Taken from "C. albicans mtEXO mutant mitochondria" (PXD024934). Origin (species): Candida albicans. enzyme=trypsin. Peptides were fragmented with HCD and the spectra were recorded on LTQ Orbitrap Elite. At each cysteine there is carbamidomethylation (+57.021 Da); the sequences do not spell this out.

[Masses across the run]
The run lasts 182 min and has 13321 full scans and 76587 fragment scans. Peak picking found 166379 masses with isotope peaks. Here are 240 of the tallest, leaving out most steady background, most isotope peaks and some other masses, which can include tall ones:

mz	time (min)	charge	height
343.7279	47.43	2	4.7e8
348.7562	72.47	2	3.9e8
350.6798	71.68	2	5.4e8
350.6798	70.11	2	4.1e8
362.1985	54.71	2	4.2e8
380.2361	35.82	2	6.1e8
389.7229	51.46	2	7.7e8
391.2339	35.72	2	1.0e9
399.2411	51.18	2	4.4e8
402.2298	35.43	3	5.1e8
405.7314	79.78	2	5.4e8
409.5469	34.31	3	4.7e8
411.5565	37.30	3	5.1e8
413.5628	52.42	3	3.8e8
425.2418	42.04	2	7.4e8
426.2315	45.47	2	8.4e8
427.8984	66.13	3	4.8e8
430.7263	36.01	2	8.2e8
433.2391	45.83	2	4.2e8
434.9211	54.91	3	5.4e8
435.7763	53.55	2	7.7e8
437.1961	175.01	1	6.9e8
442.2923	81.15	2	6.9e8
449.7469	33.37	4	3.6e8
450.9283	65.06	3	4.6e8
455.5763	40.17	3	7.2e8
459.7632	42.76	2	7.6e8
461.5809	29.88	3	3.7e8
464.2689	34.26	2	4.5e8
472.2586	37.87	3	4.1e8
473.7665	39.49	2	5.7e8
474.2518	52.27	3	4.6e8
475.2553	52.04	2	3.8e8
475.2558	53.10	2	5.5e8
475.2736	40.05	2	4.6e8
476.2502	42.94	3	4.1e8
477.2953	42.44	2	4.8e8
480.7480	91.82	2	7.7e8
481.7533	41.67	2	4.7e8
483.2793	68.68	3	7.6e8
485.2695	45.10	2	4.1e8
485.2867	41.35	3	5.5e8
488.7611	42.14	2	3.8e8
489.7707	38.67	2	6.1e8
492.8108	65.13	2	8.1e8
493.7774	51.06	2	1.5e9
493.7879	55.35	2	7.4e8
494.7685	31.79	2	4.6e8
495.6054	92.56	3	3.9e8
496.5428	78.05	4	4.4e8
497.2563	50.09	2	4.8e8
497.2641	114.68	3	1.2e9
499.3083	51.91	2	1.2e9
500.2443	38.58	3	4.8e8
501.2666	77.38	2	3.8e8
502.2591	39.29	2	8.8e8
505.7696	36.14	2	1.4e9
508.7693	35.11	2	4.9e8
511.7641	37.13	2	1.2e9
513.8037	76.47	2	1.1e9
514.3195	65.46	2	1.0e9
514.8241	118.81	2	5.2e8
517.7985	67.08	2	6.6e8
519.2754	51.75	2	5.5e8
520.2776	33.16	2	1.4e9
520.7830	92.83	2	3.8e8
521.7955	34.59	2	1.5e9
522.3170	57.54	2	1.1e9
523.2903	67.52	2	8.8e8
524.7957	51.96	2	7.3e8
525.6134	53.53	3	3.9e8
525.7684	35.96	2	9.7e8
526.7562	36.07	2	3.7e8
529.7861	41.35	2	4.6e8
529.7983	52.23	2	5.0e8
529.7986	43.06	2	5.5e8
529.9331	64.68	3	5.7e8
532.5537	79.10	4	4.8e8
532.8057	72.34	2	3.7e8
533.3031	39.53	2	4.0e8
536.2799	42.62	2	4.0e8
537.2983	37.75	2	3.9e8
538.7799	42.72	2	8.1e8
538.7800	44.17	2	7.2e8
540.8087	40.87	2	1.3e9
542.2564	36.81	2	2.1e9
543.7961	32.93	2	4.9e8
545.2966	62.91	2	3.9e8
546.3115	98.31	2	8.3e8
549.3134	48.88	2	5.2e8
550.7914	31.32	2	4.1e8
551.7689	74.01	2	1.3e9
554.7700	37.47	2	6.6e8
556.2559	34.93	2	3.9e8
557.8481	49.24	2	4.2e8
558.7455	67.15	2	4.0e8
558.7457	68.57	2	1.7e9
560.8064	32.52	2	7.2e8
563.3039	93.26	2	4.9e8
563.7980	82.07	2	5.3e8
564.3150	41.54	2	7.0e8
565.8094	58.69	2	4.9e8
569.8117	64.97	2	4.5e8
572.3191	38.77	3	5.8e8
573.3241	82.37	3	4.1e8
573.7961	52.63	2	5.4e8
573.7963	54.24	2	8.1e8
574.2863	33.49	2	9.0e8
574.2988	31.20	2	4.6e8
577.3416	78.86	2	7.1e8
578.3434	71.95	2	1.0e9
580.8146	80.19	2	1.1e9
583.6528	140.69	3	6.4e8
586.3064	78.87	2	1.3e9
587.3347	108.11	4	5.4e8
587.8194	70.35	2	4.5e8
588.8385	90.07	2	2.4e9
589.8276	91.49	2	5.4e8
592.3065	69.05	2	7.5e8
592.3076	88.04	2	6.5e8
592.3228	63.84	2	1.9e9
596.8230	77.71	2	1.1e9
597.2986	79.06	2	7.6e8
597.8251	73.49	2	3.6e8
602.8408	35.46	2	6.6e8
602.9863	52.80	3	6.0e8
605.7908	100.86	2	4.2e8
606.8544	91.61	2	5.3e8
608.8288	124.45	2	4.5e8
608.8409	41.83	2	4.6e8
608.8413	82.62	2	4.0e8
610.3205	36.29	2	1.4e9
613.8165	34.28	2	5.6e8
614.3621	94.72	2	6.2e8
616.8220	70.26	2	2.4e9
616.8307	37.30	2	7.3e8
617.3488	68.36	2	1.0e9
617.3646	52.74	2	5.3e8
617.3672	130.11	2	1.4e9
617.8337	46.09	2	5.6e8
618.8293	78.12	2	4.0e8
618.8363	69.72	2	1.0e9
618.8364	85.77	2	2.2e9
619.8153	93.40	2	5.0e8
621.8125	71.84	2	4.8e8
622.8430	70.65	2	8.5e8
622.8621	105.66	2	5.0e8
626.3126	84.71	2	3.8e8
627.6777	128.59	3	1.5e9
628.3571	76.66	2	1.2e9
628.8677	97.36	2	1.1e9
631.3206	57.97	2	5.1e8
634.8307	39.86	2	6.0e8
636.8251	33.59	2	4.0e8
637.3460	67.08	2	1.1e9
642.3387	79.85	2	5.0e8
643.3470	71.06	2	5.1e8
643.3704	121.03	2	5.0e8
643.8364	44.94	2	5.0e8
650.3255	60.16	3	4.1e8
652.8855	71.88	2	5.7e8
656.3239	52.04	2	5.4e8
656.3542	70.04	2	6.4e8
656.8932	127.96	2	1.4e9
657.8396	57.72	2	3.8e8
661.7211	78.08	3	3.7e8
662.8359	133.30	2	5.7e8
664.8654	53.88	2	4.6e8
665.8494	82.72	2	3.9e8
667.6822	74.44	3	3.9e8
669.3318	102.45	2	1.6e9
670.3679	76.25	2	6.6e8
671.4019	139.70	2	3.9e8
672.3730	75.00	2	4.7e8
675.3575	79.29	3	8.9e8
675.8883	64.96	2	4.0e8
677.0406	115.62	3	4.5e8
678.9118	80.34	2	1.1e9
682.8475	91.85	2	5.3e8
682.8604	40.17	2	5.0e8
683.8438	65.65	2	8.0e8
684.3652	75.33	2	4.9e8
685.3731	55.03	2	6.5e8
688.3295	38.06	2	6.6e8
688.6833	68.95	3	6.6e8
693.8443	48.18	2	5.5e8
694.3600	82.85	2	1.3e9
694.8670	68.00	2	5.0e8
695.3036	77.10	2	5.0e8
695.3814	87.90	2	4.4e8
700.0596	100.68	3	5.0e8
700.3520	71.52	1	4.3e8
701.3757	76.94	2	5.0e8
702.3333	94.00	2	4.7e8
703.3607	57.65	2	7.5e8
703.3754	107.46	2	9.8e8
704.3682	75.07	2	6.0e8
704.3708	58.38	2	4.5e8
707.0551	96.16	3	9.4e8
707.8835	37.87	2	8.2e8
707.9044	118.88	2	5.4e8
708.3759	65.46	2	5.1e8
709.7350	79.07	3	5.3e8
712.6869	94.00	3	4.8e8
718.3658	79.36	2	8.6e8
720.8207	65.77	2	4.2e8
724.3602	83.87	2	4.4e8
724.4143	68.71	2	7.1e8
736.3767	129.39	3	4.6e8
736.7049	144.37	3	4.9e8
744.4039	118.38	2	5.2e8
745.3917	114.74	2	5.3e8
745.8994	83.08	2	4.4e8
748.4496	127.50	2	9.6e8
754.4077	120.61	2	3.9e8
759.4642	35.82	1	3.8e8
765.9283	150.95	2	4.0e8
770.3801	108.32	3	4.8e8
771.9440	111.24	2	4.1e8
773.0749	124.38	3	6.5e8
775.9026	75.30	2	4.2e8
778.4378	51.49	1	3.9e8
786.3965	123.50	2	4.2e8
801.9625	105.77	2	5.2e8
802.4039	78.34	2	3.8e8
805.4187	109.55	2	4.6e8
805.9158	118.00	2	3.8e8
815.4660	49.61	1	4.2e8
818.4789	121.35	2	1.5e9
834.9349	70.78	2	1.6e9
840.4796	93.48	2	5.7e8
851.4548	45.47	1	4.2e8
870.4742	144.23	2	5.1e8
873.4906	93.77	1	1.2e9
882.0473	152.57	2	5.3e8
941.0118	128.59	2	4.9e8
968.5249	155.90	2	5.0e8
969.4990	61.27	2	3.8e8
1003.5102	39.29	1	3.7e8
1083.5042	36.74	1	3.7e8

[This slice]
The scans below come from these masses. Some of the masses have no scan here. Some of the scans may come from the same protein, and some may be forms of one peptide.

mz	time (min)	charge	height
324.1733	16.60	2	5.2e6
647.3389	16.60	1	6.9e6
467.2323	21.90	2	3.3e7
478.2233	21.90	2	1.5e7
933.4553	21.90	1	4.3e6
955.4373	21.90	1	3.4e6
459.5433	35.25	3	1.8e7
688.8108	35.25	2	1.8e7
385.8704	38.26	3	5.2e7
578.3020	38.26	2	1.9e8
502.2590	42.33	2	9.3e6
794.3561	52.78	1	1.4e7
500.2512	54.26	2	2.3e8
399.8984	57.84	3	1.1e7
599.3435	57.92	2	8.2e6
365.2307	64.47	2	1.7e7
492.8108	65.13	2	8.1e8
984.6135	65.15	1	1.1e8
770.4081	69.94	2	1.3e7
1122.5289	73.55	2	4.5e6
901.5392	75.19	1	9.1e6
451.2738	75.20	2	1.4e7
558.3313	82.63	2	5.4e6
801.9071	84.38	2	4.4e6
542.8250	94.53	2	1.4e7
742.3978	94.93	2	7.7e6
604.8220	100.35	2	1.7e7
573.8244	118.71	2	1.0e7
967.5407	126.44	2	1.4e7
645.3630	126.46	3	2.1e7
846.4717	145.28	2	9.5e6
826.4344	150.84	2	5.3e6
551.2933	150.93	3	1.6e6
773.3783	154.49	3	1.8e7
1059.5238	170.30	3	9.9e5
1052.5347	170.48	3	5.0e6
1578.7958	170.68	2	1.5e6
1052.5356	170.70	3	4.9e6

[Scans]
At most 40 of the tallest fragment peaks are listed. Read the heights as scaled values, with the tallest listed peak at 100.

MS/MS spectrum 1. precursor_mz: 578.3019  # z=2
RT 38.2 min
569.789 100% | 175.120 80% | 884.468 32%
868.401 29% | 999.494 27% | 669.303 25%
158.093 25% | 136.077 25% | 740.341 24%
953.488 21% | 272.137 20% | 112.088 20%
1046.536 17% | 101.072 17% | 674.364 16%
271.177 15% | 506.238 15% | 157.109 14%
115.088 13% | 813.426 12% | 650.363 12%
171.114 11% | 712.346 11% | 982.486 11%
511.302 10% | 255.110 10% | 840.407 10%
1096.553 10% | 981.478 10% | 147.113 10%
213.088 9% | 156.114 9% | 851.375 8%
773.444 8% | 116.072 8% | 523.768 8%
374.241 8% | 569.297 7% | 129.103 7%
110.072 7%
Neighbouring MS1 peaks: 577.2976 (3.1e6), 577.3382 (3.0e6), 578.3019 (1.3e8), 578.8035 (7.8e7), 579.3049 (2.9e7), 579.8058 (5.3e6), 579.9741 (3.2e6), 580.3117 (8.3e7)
Potential peptides:
1) RDAYYAQLR (high)
From: Cytochrome c oxidase subunit 9, mitochondrial (COX9, A0A1D8PHI5)
Annotation:
101.072: imm Q
112.088: imm R-NH3
136.077: imm Y
157.109: y1-H2O
158.093: y1-NH3
175.120: y1
255.110: b2-NH3
271.177: y2-NH3
272.137: b2
506.238: b4
569.297: parent-H2O++
569.789: parent-NH3++
650.363: y5
669.303: b5
712.346: a6
740.341: b6
813.426: y6
840.407: a7
851.375: b7-NH3
868.401: b7
884.468: y7
953.488: a8
981.478: b8
982.486: b8 M+1
999.494: y8

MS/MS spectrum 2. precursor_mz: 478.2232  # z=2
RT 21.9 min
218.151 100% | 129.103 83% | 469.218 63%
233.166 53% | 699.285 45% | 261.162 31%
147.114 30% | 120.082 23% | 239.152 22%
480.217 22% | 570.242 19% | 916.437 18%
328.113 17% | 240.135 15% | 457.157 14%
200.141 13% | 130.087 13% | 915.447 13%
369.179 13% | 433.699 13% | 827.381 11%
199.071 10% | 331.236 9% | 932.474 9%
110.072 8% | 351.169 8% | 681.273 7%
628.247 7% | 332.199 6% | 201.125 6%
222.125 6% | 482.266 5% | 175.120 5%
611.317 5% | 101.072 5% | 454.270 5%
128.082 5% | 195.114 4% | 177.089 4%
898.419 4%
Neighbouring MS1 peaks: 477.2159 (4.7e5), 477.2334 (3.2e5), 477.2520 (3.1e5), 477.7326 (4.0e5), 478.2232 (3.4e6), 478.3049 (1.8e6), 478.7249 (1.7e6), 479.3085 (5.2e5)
Potential peptides:
1) QKEIEESA and a sodium ion in place of a proton (+21.982 Da), position not fixed by the fragments (fairly high)
From: Cytochrome c oxidase subunit 9, mitochondrial (COX9, A0A1D8PHI5)
Annotation:
101.072: a1
177.089: y2
239.152: b2-H2O
240.135: b2-NH3
328.113: y3
369.179: b3-NH3
433.699: b7++
457.157: y4
469.218: parent-H2O++
482.266: b4-NH3
570.242: y5
681.273: y6-H2O
699.285: y6
827.381: y7

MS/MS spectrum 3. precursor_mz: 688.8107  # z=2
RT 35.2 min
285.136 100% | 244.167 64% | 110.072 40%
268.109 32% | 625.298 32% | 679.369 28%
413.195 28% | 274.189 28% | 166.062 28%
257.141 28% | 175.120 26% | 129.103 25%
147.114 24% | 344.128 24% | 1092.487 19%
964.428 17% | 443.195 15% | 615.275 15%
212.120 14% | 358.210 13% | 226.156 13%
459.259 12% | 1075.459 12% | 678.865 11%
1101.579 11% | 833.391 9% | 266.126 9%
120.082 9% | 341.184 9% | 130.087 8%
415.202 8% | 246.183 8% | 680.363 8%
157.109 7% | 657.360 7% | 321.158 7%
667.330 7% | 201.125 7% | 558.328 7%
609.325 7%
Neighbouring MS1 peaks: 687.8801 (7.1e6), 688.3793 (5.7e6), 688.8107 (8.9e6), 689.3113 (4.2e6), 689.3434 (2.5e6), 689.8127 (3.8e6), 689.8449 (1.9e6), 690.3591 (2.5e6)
Potential peptides:
1) FHQMCDVTNPK (high)
From: ATP-dependent permease (ADP1, A0A1D8PT53)
Annotation:
110.072: imm H
120.082: imm F
129.103: y1-H2O
130.087: y1-NH3
147.114: y1
201.125: int(VT)
226.156: y2-H2O
244.167: y2
257.141: a2
266.126: int(HQ)
285.136: b2
341.184: y3-NH3
344.128: b5-NH3++
358.210: y3
413.195: b3
459.259: y4
558.328: y5
615.275: y10++
833.391: y7
964.428: y8
1075.459: y9-NH3
1092.487: y9

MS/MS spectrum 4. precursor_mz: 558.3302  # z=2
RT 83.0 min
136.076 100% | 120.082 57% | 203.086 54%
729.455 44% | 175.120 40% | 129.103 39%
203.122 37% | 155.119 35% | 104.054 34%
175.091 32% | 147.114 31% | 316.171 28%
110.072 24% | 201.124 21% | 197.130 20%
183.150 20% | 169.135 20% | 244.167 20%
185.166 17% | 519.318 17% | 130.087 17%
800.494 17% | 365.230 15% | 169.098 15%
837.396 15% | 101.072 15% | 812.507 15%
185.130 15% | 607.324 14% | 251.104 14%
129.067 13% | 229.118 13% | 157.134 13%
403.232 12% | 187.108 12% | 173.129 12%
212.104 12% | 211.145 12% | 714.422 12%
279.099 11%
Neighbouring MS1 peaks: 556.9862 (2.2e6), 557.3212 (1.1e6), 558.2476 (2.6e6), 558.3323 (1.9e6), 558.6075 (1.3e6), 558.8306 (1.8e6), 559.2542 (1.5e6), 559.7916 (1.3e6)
Potential peptides:
1) MALAPITGTLK (high)
From: Cytochrome c oxidase subunit 9, mitochondrial (COX9, A0A1D8PHI5)
Annotation:
104.054: imm M
129.103: y1-H2O
130.087: y1-NH3
147.114: y1
175.091: a2
203.086: b2
316.171: b3
365.230: y7++
519.318: y5
729.455: y7
800.494: y8

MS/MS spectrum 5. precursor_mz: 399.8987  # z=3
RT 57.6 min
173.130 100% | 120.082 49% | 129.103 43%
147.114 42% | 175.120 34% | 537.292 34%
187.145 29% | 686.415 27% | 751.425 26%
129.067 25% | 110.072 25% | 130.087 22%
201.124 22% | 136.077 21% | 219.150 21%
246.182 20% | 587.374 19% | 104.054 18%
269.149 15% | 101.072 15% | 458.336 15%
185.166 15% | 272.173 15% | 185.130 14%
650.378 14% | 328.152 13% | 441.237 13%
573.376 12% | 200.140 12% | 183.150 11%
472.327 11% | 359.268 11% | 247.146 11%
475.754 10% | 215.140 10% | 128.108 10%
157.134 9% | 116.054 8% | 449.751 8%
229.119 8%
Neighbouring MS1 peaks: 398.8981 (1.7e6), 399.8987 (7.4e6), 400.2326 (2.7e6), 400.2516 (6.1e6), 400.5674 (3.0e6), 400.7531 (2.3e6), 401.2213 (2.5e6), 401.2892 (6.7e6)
Potential peptides:
1) TVVFTIHQPR (high)
From: ATP-dependent permease (ADP1, A0A1D8PT53)
Annotation:
101.072: imm Q
110.072: imm H
120.082: imm F
173.130: a2
175.120: y1
187.145: int(TI-CO)
201.124: b2
215.140: int(TI)
219.150: int(VF-CO)
247.146: int(VF)
269.149: y4++
272.173: y2
441.237: y7-NH3++
449.751: y7++
537.292: y4
650.378: y5
751.425: y6

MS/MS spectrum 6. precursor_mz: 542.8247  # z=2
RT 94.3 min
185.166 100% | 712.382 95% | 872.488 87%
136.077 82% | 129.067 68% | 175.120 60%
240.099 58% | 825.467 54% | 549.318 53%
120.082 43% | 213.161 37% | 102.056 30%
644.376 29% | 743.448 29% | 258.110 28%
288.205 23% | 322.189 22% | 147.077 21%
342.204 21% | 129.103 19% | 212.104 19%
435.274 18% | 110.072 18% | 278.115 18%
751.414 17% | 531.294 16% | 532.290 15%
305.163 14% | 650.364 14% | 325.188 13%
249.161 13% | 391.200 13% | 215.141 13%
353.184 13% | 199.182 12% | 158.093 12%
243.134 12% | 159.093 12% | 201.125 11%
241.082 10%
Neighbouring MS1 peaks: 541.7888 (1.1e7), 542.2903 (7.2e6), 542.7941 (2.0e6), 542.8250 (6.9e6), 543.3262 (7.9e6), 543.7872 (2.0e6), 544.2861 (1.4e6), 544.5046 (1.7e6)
Potential peptides:
1) VIEVLNELR (high)
From: ATP-dependent permease (ADP1, A0A1D8PT53)
Annotation:
102.056: imm E
158.093: y1-NH3
175.120: y1
185.166: a2
213.161: b2
288.205: y2
342.204: b3
531.294: y4
644.376: y5
743.448: y6
872.488: y7
Likely co-fragmented peptide: EQIYNIFR (2+, m/z 541.79): b2 258.110, y2 322.189, y3 435.274, y4 549.318, y5 712.382, y6 825.467

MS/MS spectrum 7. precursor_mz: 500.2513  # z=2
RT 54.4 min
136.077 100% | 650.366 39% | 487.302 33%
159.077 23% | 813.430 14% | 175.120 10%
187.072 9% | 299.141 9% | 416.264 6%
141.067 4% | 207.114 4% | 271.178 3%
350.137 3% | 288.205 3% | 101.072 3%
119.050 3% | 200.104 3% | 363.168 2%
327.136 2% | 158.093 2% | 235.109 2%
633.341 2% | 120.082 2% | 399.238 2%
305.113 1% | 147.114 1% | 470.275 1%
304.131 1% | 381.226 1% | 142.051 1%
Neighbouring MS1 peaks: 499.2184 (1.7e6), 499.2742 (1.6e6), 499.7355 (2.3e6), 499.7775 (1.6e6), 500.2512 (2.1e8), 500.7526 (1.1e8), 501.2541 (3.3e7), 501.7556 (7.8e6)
Against scan 1, the neutral mass is about 156.10 Da lighter. Shared peaks include that scan's y1, y5 and y6. Moved by the same mass: scan 1's b4 to 350.137 (b3 here).
Potential peptides:
1) DAYYAQLR (high)
From: Cytochrome c oxidase subunit 9, mitochondrial (COX9, A0A1D8PHI5)
Annotation:
101.072: imm Q
136.077: imm Y
158.093: y1-NH3
159.077: a2
175.120: y1
187.072: b2
200.104: int(AQ)
207.114: int(AY-CO)
235.109: int(AY)
271.178: y2-NH3
288.205: y2
299.141: int(YY-CO)
327.136: int(YY)
350.137: b3
363.168: int(YAQ)
399.238: y3-NH3
416.264: y3
470.275: y4-NH3
487.302: y4
633.341: y5-NH3
650.366: y5
813.430: y6

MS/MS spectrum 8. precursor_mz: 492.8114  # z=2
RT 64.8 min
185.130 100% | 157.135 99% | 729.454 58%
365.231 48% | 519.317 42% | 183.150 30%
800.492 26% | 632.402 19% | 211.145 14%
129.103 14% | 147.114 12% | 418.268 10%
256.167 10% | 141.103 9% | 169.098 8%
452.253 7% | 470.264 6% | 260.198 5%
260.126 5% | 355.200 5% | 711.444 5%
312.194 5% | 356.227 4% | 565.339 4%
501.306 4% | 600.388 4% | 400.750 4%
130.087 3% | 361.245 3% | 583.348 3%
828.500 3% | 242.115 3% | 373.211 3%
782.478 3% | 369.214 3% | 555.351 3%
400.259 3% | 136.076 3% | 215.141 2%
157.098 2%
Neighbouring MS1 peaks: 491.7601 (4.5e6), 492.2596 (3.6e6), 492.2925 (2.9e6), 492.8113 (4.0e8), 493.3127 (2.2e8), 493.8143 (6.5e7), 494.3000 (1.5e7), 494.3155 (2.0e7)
Compared with scan 4, this peptide measures about 131.04 Da lighter. Shared peaks include that scan's y1, y5, y7, y7++ and y8. Moved by the same mass: that scan's b3 to 185.130 (b2 here).
Potential peptides:
1) ALAPITGTLK (high)
From: Cytochrome c oxidase subunit 9, mitochondrial (COX9, A0A1D8PHI5)
Annotation:
129.103: y1-H2O
130.087: y1-NH3
141.103: int(AP-CO)
147.114: y1
157.135: a2
169.098: int(AP)
183.150: int(PI-CO)
185.130: b2
211.145: int(PI)
215.141: int(IT)
242.115: int(TGT-H2O)
256.167: b3
260.126: int(TGT)
260.198: y2
312.194: int(PIT)
356.227: y7-H2O++
361.245: y3
365.231: y7++
369.214: int(PITG)
373.211: int(ITGT)
400.259: y4-H2O
400.750: y8++
418.268: y4
470.264: int(PITGT)
501.306: y5-H2O
519.317: y5
583.348: int(PITGTL)
632.402: y6
711.444: y7-H2O
729.454: y7
782.478: y8-H2O
800.492: y8

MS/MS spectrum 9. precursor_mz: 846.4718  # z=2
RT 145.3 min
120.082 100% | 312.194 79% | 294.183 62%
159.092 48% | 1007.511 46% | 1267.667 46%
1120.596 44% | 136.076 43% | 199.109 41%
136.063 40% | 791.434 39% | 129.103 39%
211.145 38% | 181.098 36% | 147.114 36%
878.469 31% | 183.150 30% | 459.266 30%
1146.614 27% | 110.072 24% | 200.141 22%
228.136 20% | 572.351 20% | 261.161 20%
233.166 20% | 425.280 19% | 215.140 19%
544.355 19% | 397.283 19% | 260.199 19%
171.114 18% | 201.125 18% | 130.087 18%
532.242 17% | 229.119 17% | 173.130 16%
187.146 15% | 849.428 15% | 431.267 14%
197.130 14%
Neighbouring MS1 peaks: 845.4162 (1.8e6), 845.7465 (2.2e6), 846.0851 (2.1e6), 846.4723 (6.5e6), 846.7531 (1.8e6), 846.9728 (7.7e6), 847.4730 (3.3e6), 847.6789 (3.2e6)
Potential peptides:
1) LPTLFIESPSAFEIK (high)
From: ATP-dependent permease (ADP1, A0A1D8PT53)
Annotation:
120.082: imm F
129.103: y1-H2O
130.087: y1-NH3
147.114: y1
171.114: int(PT-CO)
181.098: int(PT-H2O)
183.150: a2
187.146: int(TL-CO)
197.130: int(TL-H2O)
199.109: int(PT)
211.145: b2
215.140: int(TL)
233.166: int(LF-CO)
260.199: y2
261.161: int(LF)
294.183: b3-H2O
312.194: b3
397.283: a4
425.280: b4
459.266: int(PTLF)
532.242: int(PSAFE)
544.355: a5
572.351: b5
791.434: y7
878.469: y8
1007.511: y9
1120.596: y10
1267.667: y11

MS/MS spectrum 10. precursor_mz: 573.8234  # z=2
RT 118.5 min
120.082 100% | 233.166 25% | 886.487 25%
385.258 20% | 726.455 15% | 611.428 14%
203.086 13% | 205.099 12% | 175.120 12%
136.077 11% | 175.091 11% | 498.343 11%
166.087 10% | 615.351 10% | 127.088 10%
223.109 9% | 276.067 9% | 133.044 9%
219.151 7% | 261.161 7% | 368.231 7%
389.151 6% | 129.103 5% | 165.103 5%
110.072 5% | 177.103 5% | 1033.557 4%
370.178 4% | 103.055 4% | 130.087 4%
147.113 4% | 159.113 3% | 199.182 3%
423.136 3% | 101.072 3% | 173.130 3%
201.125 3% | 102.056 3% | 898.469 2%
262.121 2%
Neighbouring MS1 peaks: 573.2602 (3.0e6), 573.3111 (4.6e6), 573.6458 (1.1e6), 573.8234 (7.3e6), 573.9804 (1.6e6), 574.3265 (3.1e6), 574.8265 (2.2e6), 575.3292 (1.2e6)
Potential peptides:
1) LFCDIIPLR (high)
From: ATP-dependent permease (ADP1, A0A1D8PT53)
Annotation:
120.082: imm F
133.044: imm C(cam)
175.120: y1
233.166: a2
261.161: b2
276.067: int(CD)
368.231: y3-NH3
385.258: y3
389.151: int(CDI)
423.136: int(FCD)
498.343: y4
611.428: y5
726.455: y6
886.487: y7
1033.557: y8

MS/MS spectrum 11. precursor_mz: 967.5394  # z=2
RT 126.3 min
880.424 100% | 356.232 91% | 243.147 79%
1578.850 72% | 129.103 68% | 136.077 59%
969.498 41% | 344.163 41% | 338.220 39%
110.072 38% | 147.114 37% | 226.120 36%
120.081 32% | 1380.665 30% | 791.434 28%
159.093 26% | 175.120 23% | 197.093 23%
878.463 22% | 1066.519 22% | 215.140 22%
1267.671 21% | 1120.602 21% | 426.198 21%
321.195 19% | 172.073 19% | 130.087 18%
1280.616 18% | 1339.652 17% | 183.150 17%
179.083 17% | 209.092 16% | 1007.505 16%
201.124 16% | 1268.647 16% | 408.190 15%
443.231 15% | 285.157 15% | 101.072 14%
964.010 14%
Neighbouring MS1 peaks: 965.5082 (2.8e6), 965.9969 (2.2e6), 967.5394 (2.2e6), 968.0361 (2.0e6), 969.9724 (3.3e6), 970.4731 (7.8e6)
Compared with scan 9, this peptide measures about 242.14 Da heavier. Recurring here: scan 9's y1, y7, y8, y9, y10 and y11.
Potential peptides:
1) NKLPTLFIESPSAFEIK (high)
From: ATP-dependent permease (ADP1, A0A1D8PT53)
Annotation:
120.081: imm F
129.103: y1-H2O
130.087: y1-NH3
147.114: y1
215.140: int(TL)
226.120: b2-NH3
243.147: b2
338.220: b3-H2O
356.232: b3
791.434: y7
878.463: y8
1007.505: y9
1120.602: y10
1267.671: y11
1578.850: y14

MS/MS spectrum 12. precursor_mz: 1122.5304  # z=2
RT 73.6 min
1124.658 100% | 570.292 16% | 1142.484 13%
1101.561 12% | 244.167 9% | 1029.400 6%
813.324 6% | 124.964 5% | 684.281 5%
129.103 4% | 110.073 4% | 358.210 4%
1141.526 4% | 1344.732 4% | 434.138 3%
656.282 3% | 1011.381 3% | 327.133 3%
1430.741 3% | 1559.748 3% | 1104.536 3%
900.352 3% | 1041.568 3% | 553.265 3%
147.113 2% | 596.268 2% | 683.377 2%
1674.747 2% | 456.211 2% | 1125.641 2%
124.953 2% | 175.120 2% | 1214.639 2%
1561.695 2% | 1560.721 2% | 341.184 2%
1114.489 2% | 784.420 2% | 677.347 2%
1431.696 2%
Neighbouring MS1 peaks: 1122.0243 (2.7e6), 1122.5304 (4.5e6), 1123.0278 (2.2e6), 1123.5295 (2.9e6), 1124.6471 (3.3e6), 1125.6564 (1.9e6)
Potential peptides:
1) SGECIHESEIPGYTLPDNPK at M+1 (high)
From: ATP-dependent permease (ADP1, A0A1D8PT53)
Annotation:
110.073: imm H
129.103: y1-H2O
147.113: y1
244.167: y2
327.133: int(PDN)
341.184: y3-NH3
358.210: y3
434.138: b4
456.211: y4-NH3
553.265: y5-NH3
570.292: y5
656.282: a6
683.377: y6
684.281: b6
784.420: y7
813.324: b7
900.352: b8
1011.381: b9-H2O
1029.400: b9
1101.561: y10
1114.489: a10
1142.484: b10
1214.639: y11

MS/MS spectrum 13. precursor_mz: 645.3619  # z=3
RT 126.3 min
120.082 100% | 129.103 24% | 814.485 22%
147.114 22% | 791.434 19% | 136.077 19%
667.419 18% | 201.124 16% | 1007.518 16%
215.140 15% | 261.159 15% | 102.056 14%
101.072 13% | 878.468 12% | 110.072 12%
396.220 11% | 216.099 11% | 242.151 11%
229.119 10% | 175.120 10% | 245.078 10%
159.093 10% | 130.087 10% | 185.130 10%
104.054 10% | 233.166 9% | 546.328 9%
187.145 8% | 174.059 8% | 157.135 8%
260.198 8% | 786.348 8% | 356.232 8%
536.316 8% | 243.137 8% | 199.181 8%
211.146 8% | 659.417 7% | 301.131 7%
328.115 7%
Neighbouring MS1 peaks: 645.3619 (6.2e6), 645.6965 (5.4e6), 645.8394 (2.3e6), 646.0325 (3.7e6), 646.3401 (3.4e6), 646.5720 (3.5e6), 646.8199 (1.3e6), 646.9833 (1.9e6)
Same neutral mass as scan 11, in a different charge state and at about the same time. The peaks in common include that scan's b3, y1, y7, y8 and y9.
Potential peptides:
1) NKLPTLFIESPSAFEIK (high)
From: ATP-dependent permease (ADP1, A0A1D8PT53)
Annotation:
102.056: imm E
120.082: imm F
129.103: y1-H2O
130.087: y1-NH3
147.114: y1
187.145: int(TL-CO)
211.146: int(LP)
215.140: int(TL)
243.137: int(IE)
260.198: y2
356.232: b3
396.220: y7++
536.316: y4
667.419: b6
791.434: y7
814.485: b7
878.468: y8
1007.518: y9

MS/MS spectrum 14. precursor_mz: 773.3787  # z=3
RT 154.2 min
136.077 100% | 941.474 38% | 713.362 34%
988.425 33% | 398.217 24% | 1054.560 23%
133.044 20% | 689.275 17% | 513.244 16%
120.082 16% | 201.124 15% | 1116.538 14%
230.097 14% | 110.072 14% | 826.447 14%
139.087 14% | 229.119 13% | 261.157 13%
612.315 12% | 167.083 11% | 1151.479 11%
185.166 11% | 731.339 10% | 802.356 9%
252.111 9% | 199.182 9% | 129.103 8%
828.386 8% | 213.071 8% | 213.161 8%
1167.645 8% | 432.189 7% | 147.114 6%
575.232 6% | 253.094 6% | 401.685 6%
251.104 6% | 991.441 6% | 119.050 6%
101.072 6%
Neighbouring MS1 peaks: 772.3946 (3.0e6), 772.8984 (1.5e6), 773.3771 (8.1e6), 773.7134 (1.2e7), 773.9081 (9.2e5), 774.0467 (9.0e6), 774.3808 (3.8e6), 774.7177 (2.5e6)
Potential peptides:
1) CPPGYNIADYLIDITVDHNK (high)
From: ATP-dependent permease (ADP1, A0A1D8PT53)
Annotation:
110.072: imm H
129.103: y1-H2O
133.044: a1
136.077: imm Y
147.114: y1
201.124: int(TV)
229.119: int(ID)
230.097: a2
252.111: int(HN)
253.094: int(DH)
261.157: y2
398.217: y3
432.189: int(PGYN)
513.244: y4
575.232: b5
612.315: y5
689.275: b6
713.362: y6
802.356: b7
826.447: y7
941.474: y8
988.425: b9
1054.560: y9
1151.479: b10
1167.645: y10

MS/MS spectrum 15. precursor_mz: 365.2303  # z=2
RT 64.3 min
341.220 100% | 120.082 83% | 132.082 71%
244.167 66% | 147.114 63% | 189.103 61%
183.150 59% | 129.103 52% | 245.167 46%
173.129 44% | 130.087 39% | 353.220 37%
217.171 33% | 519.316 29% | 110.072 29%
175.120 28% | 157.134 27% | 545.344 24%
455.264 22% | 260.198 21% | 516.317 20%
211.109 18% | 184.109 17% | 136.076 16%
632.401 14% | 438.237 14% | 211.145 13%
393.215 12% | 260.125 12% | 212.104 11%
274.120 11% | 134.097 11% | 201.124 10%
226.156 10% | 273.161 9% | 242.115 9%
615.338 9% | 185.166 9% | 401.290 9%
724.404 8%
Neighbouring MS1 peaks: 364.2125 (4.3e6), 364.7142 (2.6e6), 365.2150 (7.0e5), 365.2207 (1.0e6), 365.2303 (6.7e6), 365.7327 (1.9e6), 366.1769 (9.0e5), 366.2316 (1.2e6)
Compared with scan 8, the neutral mass is about 255.16 Da lighter. Shared peaks include that scan's y1, y2, y5 and y6.
Potential peptides:
1) PITGTLK (fairly high)
From: Cytochrome c oxidase subunit 9, mitochondrial (COX9, A0A1D8PHI5)
Annotation:
129.103: y1-H2O
130.087: y1-NH3
147.114: y1
183.150: a2
201.124: y4-NH3++
211.145: b2
242.115: int(TGT-H2O)
260.125: int(TGT)
260.198: y2
519.316: y5
632.401: y6

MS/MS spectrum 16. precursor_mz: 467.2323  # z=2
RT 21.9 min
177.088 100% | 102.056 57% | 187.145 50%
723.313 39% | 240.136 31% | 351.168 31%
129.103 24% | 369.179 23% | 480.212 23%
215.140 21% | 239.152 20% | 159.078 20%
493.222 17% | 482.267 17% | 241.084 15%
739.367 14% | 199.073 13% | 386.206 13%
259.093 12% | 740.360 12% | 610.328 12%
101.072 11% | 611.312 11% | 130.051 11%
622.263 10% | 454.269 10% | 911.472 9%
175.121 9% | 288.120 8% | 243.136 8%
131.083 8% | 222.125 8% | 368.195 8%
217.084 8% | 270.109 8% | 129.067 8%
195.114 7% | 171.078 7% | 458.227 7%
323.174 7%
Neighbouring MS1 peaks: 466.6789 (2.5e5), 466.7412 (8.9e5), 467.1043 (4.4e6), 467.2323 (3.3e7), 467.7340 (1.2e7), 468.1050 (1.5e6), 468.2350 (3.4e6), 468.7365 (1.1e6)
Potential peptides:
1) QKEIEESA (fairly high)
From: Cytochrome c oxidase subunit 9, mitochondrial (COX9, A0A1D8PHI5)
Annotation:
101.072: a1
102.056: imm E
159.078: y2-H2O
177.088: y2
199.073: int(ES-H2O)
215.140: int(EI-CO)
217.084: int(ES)
239.152: b2-H2O
240.136: b2-NH3
241.084: int(EE-H2O)
243.136: int(EI)
259.093: int(EE)
288.120: y3-H2O
368.195: b3-H2O
369.179: b3-NH3
386.206: b3
458.227: parent-H2O++
482.267: b4-NH3
610.328: b5-H2O
611.312: b5-NH3
739.367: b6-H2O
740.360: b6-NH3

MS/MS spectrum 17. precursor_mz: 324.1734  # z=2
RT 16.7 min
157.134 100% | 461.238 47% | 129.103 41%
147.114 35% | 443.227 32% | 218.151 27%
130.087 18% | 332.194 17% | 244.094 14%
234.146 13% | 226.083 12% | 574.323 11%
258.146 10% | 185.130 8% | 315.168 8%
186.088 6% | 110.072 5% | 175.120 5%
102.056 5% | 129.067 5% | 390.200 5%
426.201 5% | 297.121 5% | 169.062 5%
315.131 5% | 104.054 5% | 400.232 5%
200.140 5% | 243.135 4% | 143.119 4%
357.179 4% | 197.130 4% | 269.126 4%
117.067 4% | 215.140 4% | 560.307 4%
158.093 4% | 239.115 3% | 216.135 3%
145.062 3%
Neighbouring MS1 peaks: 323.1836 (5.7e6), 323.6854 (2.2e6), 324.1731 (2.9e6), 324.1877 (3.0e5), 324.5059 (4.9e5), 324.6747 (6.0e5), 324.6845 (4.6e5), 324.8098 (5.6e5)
Potential peptides:
1) GISGGEK (fairly high)
From: ATP-dependent permease (ADP1, A0A1D8PT53)
Annotation:
102.056: imm E
129.103: y1-H2O
130.087: y1-NH3
143.119: a2
147.114: y1
258.146: b3
315.168: b4
390.200: y4

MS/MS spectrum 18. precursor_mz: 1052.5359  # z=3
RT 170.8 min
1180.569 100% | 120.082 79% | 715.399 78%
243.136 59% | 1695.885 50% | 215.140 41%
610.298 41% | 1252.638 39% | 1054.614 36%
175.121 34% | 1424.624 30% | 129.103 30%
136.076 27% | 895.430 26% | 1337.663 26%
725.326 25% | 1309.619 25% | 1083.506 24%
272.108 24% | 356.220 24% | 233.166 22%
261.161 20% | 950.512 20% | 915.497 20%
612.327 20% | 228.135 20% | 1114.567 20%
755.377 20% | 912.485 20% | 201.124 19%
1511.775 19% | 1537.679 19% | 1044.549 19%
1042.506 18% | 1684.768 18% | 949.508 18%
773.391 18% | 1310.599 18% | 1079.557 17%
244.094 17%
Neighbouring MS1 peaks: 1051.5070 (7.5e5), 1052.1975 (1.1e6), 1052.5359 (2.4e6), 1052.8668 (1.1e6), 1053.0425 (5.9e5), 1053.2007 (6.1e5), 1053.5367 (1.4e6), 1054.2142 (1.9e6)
Potential peptides:
1) VSIACELVTSPSILFLDEPTSGLDSYNAR at M+1 (fairly high)
From: ATP-dependent permease (ADP1, A0A1D8PT53)
Annotation:
120.082: imm F
136.076: imm Y
175.121: y1
201.124: int(SI)
215.140: int(EL-CO)
233.166: int(LF-CO)
243.136: int(EL)
261.161: int(LF)
610.298: y5
725.326: y6
755.377: b7-H2O
773.391: b7
895.430: y8
1083.506: y10
1180.569: y11
1309.619: y12
1424.624: y13
1684.768: y15

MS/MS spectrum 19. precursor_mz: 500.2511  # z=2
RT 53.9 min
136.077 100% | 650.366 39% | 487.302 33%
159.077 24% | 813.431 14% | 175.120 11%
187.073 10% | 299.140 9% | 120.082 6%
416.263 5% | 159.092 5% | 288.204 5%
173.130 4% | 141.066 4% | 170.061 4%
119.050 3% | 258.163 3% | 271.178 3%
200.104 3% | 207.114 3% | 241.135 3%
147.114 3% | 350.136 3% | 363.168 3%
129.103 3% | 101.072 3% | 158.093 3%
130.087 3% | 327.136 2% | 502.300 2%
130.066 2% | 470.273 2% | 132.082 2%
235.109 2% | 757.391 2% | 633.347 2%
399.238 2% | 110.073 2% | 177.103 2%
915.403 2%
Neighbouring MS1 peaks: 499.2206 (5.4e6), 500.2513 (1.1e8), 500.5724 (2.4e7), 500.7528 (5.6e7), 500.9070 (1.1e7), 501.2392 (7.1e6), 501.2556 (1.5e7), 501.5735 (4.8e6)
The same precursor as scan 7. The peaks in common include that scan's b2, b3, y1, y2, y3, y4, y5 and y6.
Potential peptides:
1) DAYYAQLR (high)
From: Cytochrome c oxidase subunit 9, mitochondrial (COX9, A0A1D8PHI5)
Annotation:
101.072: imm Q
136.077: imm Y
158.093: y1-NH3
159.077: a2
175.120: y1
187.073: b2
200.104: int(AQ)
207.114: int(AY-CO)
235.109: int(AY)
271.178: y2-NH3
288.204: y2
299.140: int(YY-CO)
327.136: int(YY)
350.136: b3
363.168: int(YAQ)
399.238: y3-NH3
416.263: y3
470.273: y4-NH3
487.302: y4
650.366: y5
813.431: y6

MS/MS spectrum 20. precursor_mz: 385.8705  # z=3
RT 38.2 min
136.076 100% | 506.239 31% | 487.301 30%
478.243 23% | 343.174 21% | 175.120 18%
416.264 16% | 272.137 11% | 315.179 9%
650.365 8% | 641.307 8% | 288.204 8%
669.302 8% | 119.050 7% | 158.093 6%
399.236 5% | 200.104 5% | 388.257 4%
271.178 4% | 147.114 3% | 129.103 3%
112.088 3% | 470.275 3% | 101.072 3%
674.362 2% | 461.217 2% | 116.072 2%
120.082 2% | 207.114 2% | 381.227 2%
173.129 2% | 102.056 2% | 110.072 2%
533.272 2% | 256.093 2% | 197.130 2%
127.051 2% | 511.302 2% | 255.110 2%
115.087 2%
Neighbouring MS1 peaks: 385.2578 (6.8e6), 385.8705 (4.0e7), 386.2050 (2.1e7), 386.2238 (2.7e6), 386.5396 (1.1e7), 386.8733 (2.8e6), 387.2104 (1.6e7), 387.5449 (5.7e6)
Same neutral mass as scan 1, at another charge and at about the same time. Recurring here: that scan's b2, b4, b5, y1 and y5.
Potential peptides:
1) RDAYYAQLR (high)
From: Cytochrome c oxidase subunit 9, mitochondrial (COX9, A0A1D8PHI5)
Annotation:
101.072: imm Q
112.088: imm R-NH3
136.076: imm Y
158.093: y1-NH3
175.120: y1
200.104: int(AQ)
255.110: b2-NH3
271.178: y2-NH3
272.137: b2
288.204: y2
315.179: a3
343.174: b3
399.236: y3-NH3
416.264: y3
470.275: y4-NH3
478.243: a4
487.301: y4
506.239: b4
641.307: a5
650.365: y5
669.302: b5

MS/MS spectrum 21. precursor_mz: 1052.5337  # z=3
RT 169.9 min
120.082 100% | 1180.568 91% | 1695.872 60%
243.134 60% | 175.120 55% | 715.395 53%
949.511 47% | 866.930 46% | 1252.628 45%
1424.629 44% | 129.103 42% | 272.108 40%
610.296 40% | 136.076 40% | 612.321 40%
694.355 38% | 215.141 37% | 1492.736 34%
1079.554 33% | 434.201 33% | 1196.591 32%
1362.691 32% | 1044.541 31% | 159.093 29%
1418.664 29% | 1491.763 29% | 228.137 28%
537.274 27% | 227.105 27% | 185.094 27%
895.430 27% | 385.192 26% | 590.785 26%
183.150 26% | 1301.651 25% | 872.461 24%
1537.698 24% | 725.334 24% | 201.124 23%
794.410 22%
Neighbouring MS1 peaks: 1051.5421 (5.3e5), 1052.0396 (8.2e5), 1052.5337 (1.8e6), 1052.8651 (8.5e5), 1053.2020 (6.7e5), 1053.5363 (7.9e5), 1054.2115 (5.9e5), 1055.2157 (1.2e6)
Potential peptides:
1) VSIACELVTSPSILFLDEPTSGLDSYNAR at M+1 (fairly high)
From: ATP-dependent permease (ADP1, A0A1D8PT53)
Annotation:
120.082: imm F
136.076: imm Y
175.120: y1
590.785: y11++
610.296: y5
725.334: y6
872.461: b8
895.430: y8
1180.568: y11
1424.629: y13
1537.698: y14

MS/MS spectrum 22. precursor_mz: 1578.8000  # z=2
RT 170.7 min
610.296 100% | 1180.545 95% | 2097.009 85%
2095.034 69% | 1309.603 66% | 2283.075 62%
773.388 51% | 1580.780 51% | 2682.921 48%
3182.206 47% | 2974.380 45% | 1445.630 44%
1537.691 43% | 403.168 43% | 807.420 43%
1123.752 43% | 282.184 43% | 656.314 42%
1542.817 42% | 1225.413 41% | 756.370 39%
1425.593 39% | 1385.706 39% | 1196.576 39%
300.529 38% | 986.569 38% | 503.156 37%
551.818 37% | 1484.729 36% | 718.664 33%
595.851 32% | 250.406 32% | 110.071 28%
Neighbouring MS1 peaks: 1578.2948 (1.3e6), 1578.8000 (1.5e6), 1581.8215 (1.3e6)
Potential peptides:
1) VSIACELVTSPSILFLDEPTSGLDSYNAR at M+2 (fairly high)
From: ATP-dependent permease (ADP1, A0A1D8PT53)
Annotation:
282.184: b3-H2O
610.296: y5
773.388: b7
1180.545: y11
1309.603: y12
1484.729: y27++
1537.691: y14
2095.034: y19
2283.075: y21

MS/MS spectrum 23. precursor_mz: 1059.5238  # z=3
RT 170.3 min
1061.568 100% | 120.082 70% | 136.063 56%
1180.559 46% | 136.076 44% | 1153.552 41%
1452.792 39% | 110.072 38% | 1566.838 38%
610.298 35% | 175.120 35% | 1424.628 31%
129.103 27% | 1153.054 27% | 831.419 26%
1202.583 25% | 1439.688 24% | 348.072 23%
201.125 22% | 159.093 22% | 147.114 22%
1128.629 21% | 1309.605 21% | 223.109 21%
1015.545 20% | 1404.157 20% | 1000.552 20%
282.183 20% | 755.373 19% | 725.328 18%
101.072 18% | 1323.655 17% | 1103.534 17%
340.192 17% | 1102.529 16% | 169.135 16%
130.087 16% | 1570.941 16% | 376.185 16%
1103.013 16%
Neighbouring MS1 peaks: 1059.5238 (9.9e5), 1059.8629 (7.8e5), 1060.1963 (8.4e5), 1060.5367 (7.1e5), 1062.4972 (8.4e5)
Potential peptides:
1) VSIACELVTSPSILFLDEPTSGLDSYNAR with a sodium ion in place of a proton (+21.982 Da) (unlocalised) (low)
From: ATP-dependent permease (ADP1, A0A1D8PT53), if the peptide is right
Annotation:
120.082: imm F
136.076: imm Y
175.120: y1
282.183: b3-H2O
610.298: y5
725.328: y6
755.373: b7-H2O
1102.529: y20++
1153.054: y21++
1153.552: y21++ M+1
1180.559: y11
1202.583: y22++
1309.605: y12
1323.655: y24++
1452.792: b14-H2O

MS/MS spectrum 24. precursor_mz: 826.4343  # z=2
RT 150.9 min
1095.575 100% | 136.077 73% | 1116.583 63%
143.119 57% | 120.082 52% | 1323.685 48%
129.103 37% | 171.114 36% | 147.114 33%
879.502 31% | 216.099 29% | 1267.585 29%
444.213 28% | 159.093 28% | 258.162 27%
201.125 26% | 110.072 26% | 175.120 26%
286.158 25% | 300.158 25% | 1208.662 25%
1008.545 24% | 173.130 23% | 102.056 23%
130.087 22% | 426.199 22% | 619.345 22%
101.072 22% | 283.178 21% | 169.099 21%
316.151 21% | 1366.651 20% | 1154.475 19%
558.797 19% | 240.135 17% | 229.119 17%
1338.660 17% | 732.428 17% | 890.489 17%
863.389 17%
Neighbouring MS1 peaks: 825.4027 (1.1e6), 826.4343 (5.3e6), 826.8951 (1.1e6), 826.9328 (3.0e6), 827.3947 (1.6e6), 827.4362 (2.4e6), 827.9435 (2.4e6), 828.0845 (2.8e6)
Potential peptides:
1) AGSIDISEFLTETIR (high)
From: ATP-dependent permease (ADP1, A0A1D8PT53)
Annotation:
101.072: a2
102.056: imm E
120.082: imm F
175.120: y1
216.099: b3
316.151: int(SID)
426.199: b5-H2O
444.213: b5
619.345: y5
732.428: y6
879.502: y7
1008.545: y8
1095.575: y9
1208.662: y10
1323.685: y11

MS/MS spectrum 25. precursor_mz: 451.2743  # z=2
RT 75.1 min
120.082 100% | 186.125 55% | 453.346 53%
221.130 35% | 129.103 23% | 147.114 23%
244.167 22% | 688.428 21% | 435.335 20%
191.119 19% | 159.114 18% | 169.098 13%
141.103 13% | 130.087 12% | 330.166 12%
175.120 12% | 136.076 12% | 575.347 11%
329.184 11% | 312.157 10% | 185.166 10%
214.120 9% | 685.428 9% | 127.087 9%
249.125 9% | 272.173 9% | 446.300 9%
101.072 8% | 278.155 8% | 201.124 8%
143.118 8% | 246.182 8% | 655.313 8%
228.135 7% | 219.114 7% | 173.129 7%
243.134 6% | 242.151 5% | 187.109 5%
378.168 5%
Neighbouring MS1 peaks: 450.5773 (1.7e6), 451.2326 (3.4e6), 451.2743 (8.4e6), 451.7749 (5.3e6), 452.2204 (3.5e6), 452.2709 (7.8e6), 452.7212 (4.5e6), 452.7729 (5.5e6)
Potential peptides:
1) NVIESLVK (high)
From: ATP-dependent permease (ADP1, A0A1D8PT53)
Annotation:
129.103: y1-H2O
130.087: y1-NH3
147.114: y1
186.125: a2
214.120: b2
246.182: y2
312.157: int(IES-H2O)
330.166: int(IES)
446.300: y4
575.347: y5
688.428: y6

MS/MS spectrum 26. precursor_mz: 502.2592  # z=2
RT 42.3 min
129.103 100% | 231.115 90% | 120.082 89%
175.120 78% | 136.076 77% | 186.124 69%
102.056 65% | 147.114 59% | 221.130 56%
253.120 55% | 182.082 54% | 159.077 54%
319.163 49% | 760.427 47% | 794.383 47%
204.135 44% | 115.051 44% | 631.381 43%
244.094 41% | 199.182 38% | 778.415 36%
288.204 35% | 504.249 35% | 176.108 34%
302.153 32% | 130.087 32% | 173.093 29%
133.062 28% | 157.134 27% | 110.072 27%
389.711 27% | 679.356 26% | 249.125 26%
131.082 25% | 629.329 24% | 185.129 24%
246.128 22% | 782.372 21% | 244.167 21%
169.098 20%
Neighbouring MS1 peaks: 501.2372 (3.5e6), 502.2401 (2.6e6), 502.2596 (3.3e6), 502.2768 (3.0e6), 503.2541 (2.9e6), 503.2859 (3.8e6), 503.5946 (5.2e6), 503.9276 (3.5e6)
Potential peptides:
1) GGEEETILR (high)
From: ATP-dependent permease (ADP1, A0A1D8PT53)
Annotation:
102.056: imm E
115.051: b2
175.120: y1
244.094: b3
288.204: y2
631.381: y5
760.427: y6

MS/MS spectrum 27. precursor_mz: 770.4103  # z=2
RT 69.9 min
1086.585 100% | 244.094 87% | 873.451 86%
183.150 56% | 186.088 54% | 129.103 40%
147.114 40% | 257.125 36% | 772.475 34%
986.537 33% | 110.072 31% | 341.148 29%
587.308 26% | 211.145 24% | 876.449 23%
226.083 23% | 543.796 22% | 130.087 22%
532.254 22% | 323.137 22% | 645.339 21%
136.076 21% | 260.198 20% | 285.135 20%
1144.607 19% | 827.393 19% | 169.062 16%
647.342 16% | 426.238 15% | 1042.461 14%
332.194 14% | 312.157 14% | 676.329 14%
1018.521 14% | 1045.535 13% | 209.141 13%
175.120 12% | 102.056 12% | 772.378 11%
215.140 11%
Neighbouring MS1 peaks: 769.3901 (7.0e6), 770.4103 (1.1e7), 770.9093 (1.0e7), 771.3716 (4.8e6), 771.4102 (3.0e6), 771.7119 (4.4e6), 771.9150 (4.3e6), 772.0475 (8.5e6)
Potential peptides:
1) ENPLPLTQGSQDIK (high)
From: ATP-dependent permease (ADP1, A0A1D8PT53)
Annotation:
102.056: a1
129.103: y1-H2O
130.087: y1-NH3
147.114: y1
226.083: b2-H2O
244.094: b2
260.198: y2
323.137: b3-H2O
341.148: b3
543.796: y10++
647.342: y6
876.449: y8
1086.585: y10

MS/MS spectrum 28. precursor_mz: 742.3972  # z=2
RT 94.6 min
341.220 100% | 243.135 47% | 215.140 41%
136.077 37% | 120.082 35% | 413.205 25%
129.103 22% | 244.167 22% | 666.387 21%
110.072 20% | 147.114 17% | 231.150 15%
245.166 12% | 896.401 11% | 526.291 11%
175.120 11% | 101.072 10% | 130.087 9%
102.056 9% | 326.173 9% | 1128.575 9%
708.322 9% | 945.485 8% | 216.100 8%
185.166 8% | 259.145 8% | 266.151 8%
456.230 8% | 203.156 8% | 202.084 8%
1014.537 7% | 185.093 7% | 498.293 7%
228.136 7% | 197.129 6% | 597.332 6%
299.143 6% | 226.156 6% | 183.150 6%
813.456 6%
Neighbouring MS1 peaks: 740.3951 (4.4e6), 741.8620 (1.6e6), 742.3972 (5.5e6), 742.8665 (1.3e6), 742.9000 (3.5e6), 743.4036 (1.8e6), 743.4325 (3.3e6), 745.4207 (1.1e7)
Potential peptides:
1) IEINSNFPIDPPK (high)
From: NEDD8-conjugating enzyme UBC12 (CAALFM_C300520WA, Q5A7Q5)
Annotation:
102.056: imm E
120.082: imm F
129.103: y1-H2O
130.087: y1-NH3
147.114: y1
202.084: int(NS)
215.140: a2
226.156: y2-H2O
228.136: int(IN)
243.135: b2
244.167: y2
326.173: int(PID)
341.220: y3
666.387: y6
813.456: y7
1014.537: y9
1128.575: y10

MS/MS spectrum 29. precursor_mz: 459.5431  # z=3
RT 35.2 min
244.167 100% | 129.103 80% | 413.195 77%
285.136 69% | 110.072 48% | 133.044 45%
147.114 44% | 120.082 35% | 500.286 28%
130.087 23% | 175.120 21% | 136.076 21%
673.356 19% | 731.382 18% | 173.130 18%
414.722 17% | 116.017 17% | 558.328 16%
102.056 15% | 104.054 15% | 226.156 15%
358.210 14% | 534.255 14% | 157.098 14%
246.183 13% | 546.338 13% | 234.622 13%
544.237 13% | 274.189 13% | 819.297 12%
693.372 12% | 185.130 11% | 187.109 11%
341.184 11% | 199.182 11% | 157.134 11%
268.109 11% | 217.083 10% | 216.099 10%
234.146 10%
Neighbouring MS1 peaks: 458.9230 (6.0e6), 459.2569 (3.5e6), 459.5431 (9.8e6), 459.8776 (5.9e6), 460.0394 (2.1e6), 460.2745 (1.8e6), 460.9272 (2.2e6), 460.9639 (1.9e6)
Same neutral mass as scan 3, at another charge and at about the same time. The peaks in common include that scan's b2, b3, y1, y2, y3 and y5.
Potential peptides:
1) FHQMCDVTNPK (high)
From: ATP-dependent permease (ADP1, A0A1D8PT53)
Annotation:
104.054: imm M
110.072: imm H
120.082: imm F
129.103: y1-H2O
130.087: y1-NH3
133.044: imm C(cam)
147.114: y1
216.099: int(TN)
226.156: y2-H2O
244.167: y2
285.136: b2
341.184: y3-NH3
358.210: y3
413.195: b3
544.237: b4
558.328: y5
673.356: y6
819.297: b6

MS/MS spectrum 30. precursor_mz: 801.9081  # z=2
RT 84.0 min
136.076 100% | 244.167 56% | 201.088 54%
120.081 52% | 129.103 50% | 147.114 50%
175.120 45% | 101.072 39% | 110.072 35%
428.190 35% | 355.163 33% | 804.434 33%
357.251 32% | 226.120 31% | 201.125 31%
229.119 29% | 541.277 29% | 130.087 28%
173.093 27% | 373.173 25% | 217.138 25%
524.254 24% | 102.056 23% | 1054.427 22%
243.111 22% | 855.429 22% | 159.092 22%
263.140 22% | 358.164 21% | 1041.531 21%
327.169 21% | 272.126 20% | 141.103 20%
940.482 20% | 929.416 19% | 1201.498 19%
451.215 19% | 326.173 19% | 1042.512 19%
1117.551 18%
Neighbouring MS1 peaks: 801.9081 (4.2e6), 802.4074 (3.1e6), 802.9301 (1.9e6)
Potential peptides:
1) IDGSIYVN(deam)GNPIDPK (medium)
2) IDGSIYVNGN(deam)PIDPK (very low)
Localization is not certain.
From: ATP-dependent permease (ADP1, A0A1D8PT53), if the peptide is right
Annotation (top candidate):
129.103: y1-H2O
130.087: y1-NH3
136.076: imm Y
147.114: y1
201.125: a2
229.119: b2
244.167: y2
272.126: int(VN(deam)G)
326.173: int(PID)
355.163: b4-H2O
373.173: b4
855.429: y8
1117.551: y10

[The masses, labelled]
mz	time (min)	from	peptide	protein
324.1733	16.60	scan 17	GISGGEK	ADP1
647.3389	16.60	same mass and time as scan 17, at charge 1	GISGGEK	ADP1
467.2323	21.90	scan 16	QKEIEESA	COX9
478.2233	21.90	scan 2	QKEIEESA, carrying a sodium ion in place of a proton (+21.982 Da) at an undetermined site	COX9
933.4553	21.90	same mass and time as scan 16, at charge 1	QKEIEESA	COX9
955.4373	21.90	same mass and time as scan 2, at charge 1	QKEIEESA with a sodium ion in place of a proton (+21.982 Da) (unlocalised)	COX9
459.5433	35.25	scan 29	FHQMCDVTNPK	ADP1
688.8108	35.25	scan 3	FHQMCDVTNPK	ADP1
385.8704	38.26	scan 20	RDAYYAQLR	COX9
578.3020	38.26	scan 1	RDAYYAQLR	COX9
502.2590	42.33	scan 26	GGEEETILR	ADP1
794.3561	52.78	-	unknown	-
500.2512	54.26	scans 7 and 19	DAYYAQLR	COX9
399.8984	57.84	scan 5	TVVFTIHQPR	ADP1
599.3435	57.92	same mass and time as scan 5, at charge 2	TVVFTIHQPR	ADP1
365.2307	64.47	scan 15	PITGTLK	COX9
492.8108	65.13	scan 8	ALAPITGTLK	COX9
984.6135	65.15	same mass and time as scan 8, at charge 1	ALAPITGTLK	COX9
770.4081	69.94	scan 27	ENPLPLTQGSQDIK	ADP1
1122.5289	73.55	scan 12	SGECIHESEIPGYTLPDNPK at M+1	ADP1
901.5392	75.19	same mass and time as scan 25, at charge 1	NVIESLVK	ADP1
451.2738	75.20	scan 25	NVIESLVK	ADP1
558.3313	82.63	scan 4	MALAPITGTLK	COX9
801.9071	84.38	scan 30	IDGSIYVN(deam)GNPIDPK (uncertain)	ADP1, if the peptide is right
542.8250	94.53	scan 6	VIEVLNELR	ADP1
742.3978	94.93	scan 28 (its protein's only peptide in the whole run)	IEINSNFPIDPPK	NEDD8-conjugating enzyme UBC12 (Q5A7Q5) (rests on one peptide)
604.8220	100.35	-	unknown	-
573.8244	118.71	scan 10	LFCDIIPLR	ADP1
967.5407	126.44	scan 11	NKLPTLFIESPSAFEIK	ADP1
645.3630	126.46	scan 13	NKLPTLFIESPSAFEIK	ADP1
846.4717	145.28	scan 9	LPTLFIESPSAFEIK	ADP1
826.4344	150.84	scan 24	AGSIDISEFLTETIR	ADP1
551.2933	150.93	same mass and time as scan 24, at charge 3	AGSIDISEFLTETIR	ADP1
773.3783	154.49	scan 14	CPPGYNIADYLIDITVDHNK	ADP1
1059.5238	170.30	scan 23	VSIACELVTSPSILFLDEPTSGLDSYNAR and a sodium ion in place of a proton (+21.982 Da), position not fixed by the fragments (only a guess)	ADP1, if the peptide is right
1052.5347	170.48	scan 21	VSIACELVTSPSILFLDEPTSGLDSYNAR at M+1	ADP1
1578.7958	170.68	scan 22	VSIACELVTSPSILFLDEPTSGLDSYNAR at M+2	ADP1
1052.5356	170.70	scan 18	VSIACELVTSPSILFLDEPTSGLDSYNAR at M+1	ADP1

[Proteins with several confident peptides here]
- Scans 1, 2, 4, 7, 8, 15, 16, 19 and 20: 6 peptides of Cytochrome c oxidase subunit 9, mitochondrial (COX9, A0A1D8PHI5). These scans cover residues 1-11, 44-52 and 54-61 of its 61 residues.
- Scans 3, 5, 6, 9, 10, 11, 12, 13, 14, 17, 18, 21, 22, 24, 25, 26, 27 and 29: 14 peptides of ATP-dependent permease (ADP1, A0A1D8PT53). These scans cover residues 174-184, 258-272, 312-331, 503-511, 527-533, 536-572, 580-589, 627-646, 711-719, 722-738, 746-759 and 864-872 of its 1038 residues. Scans 23 and 30 may belong here too.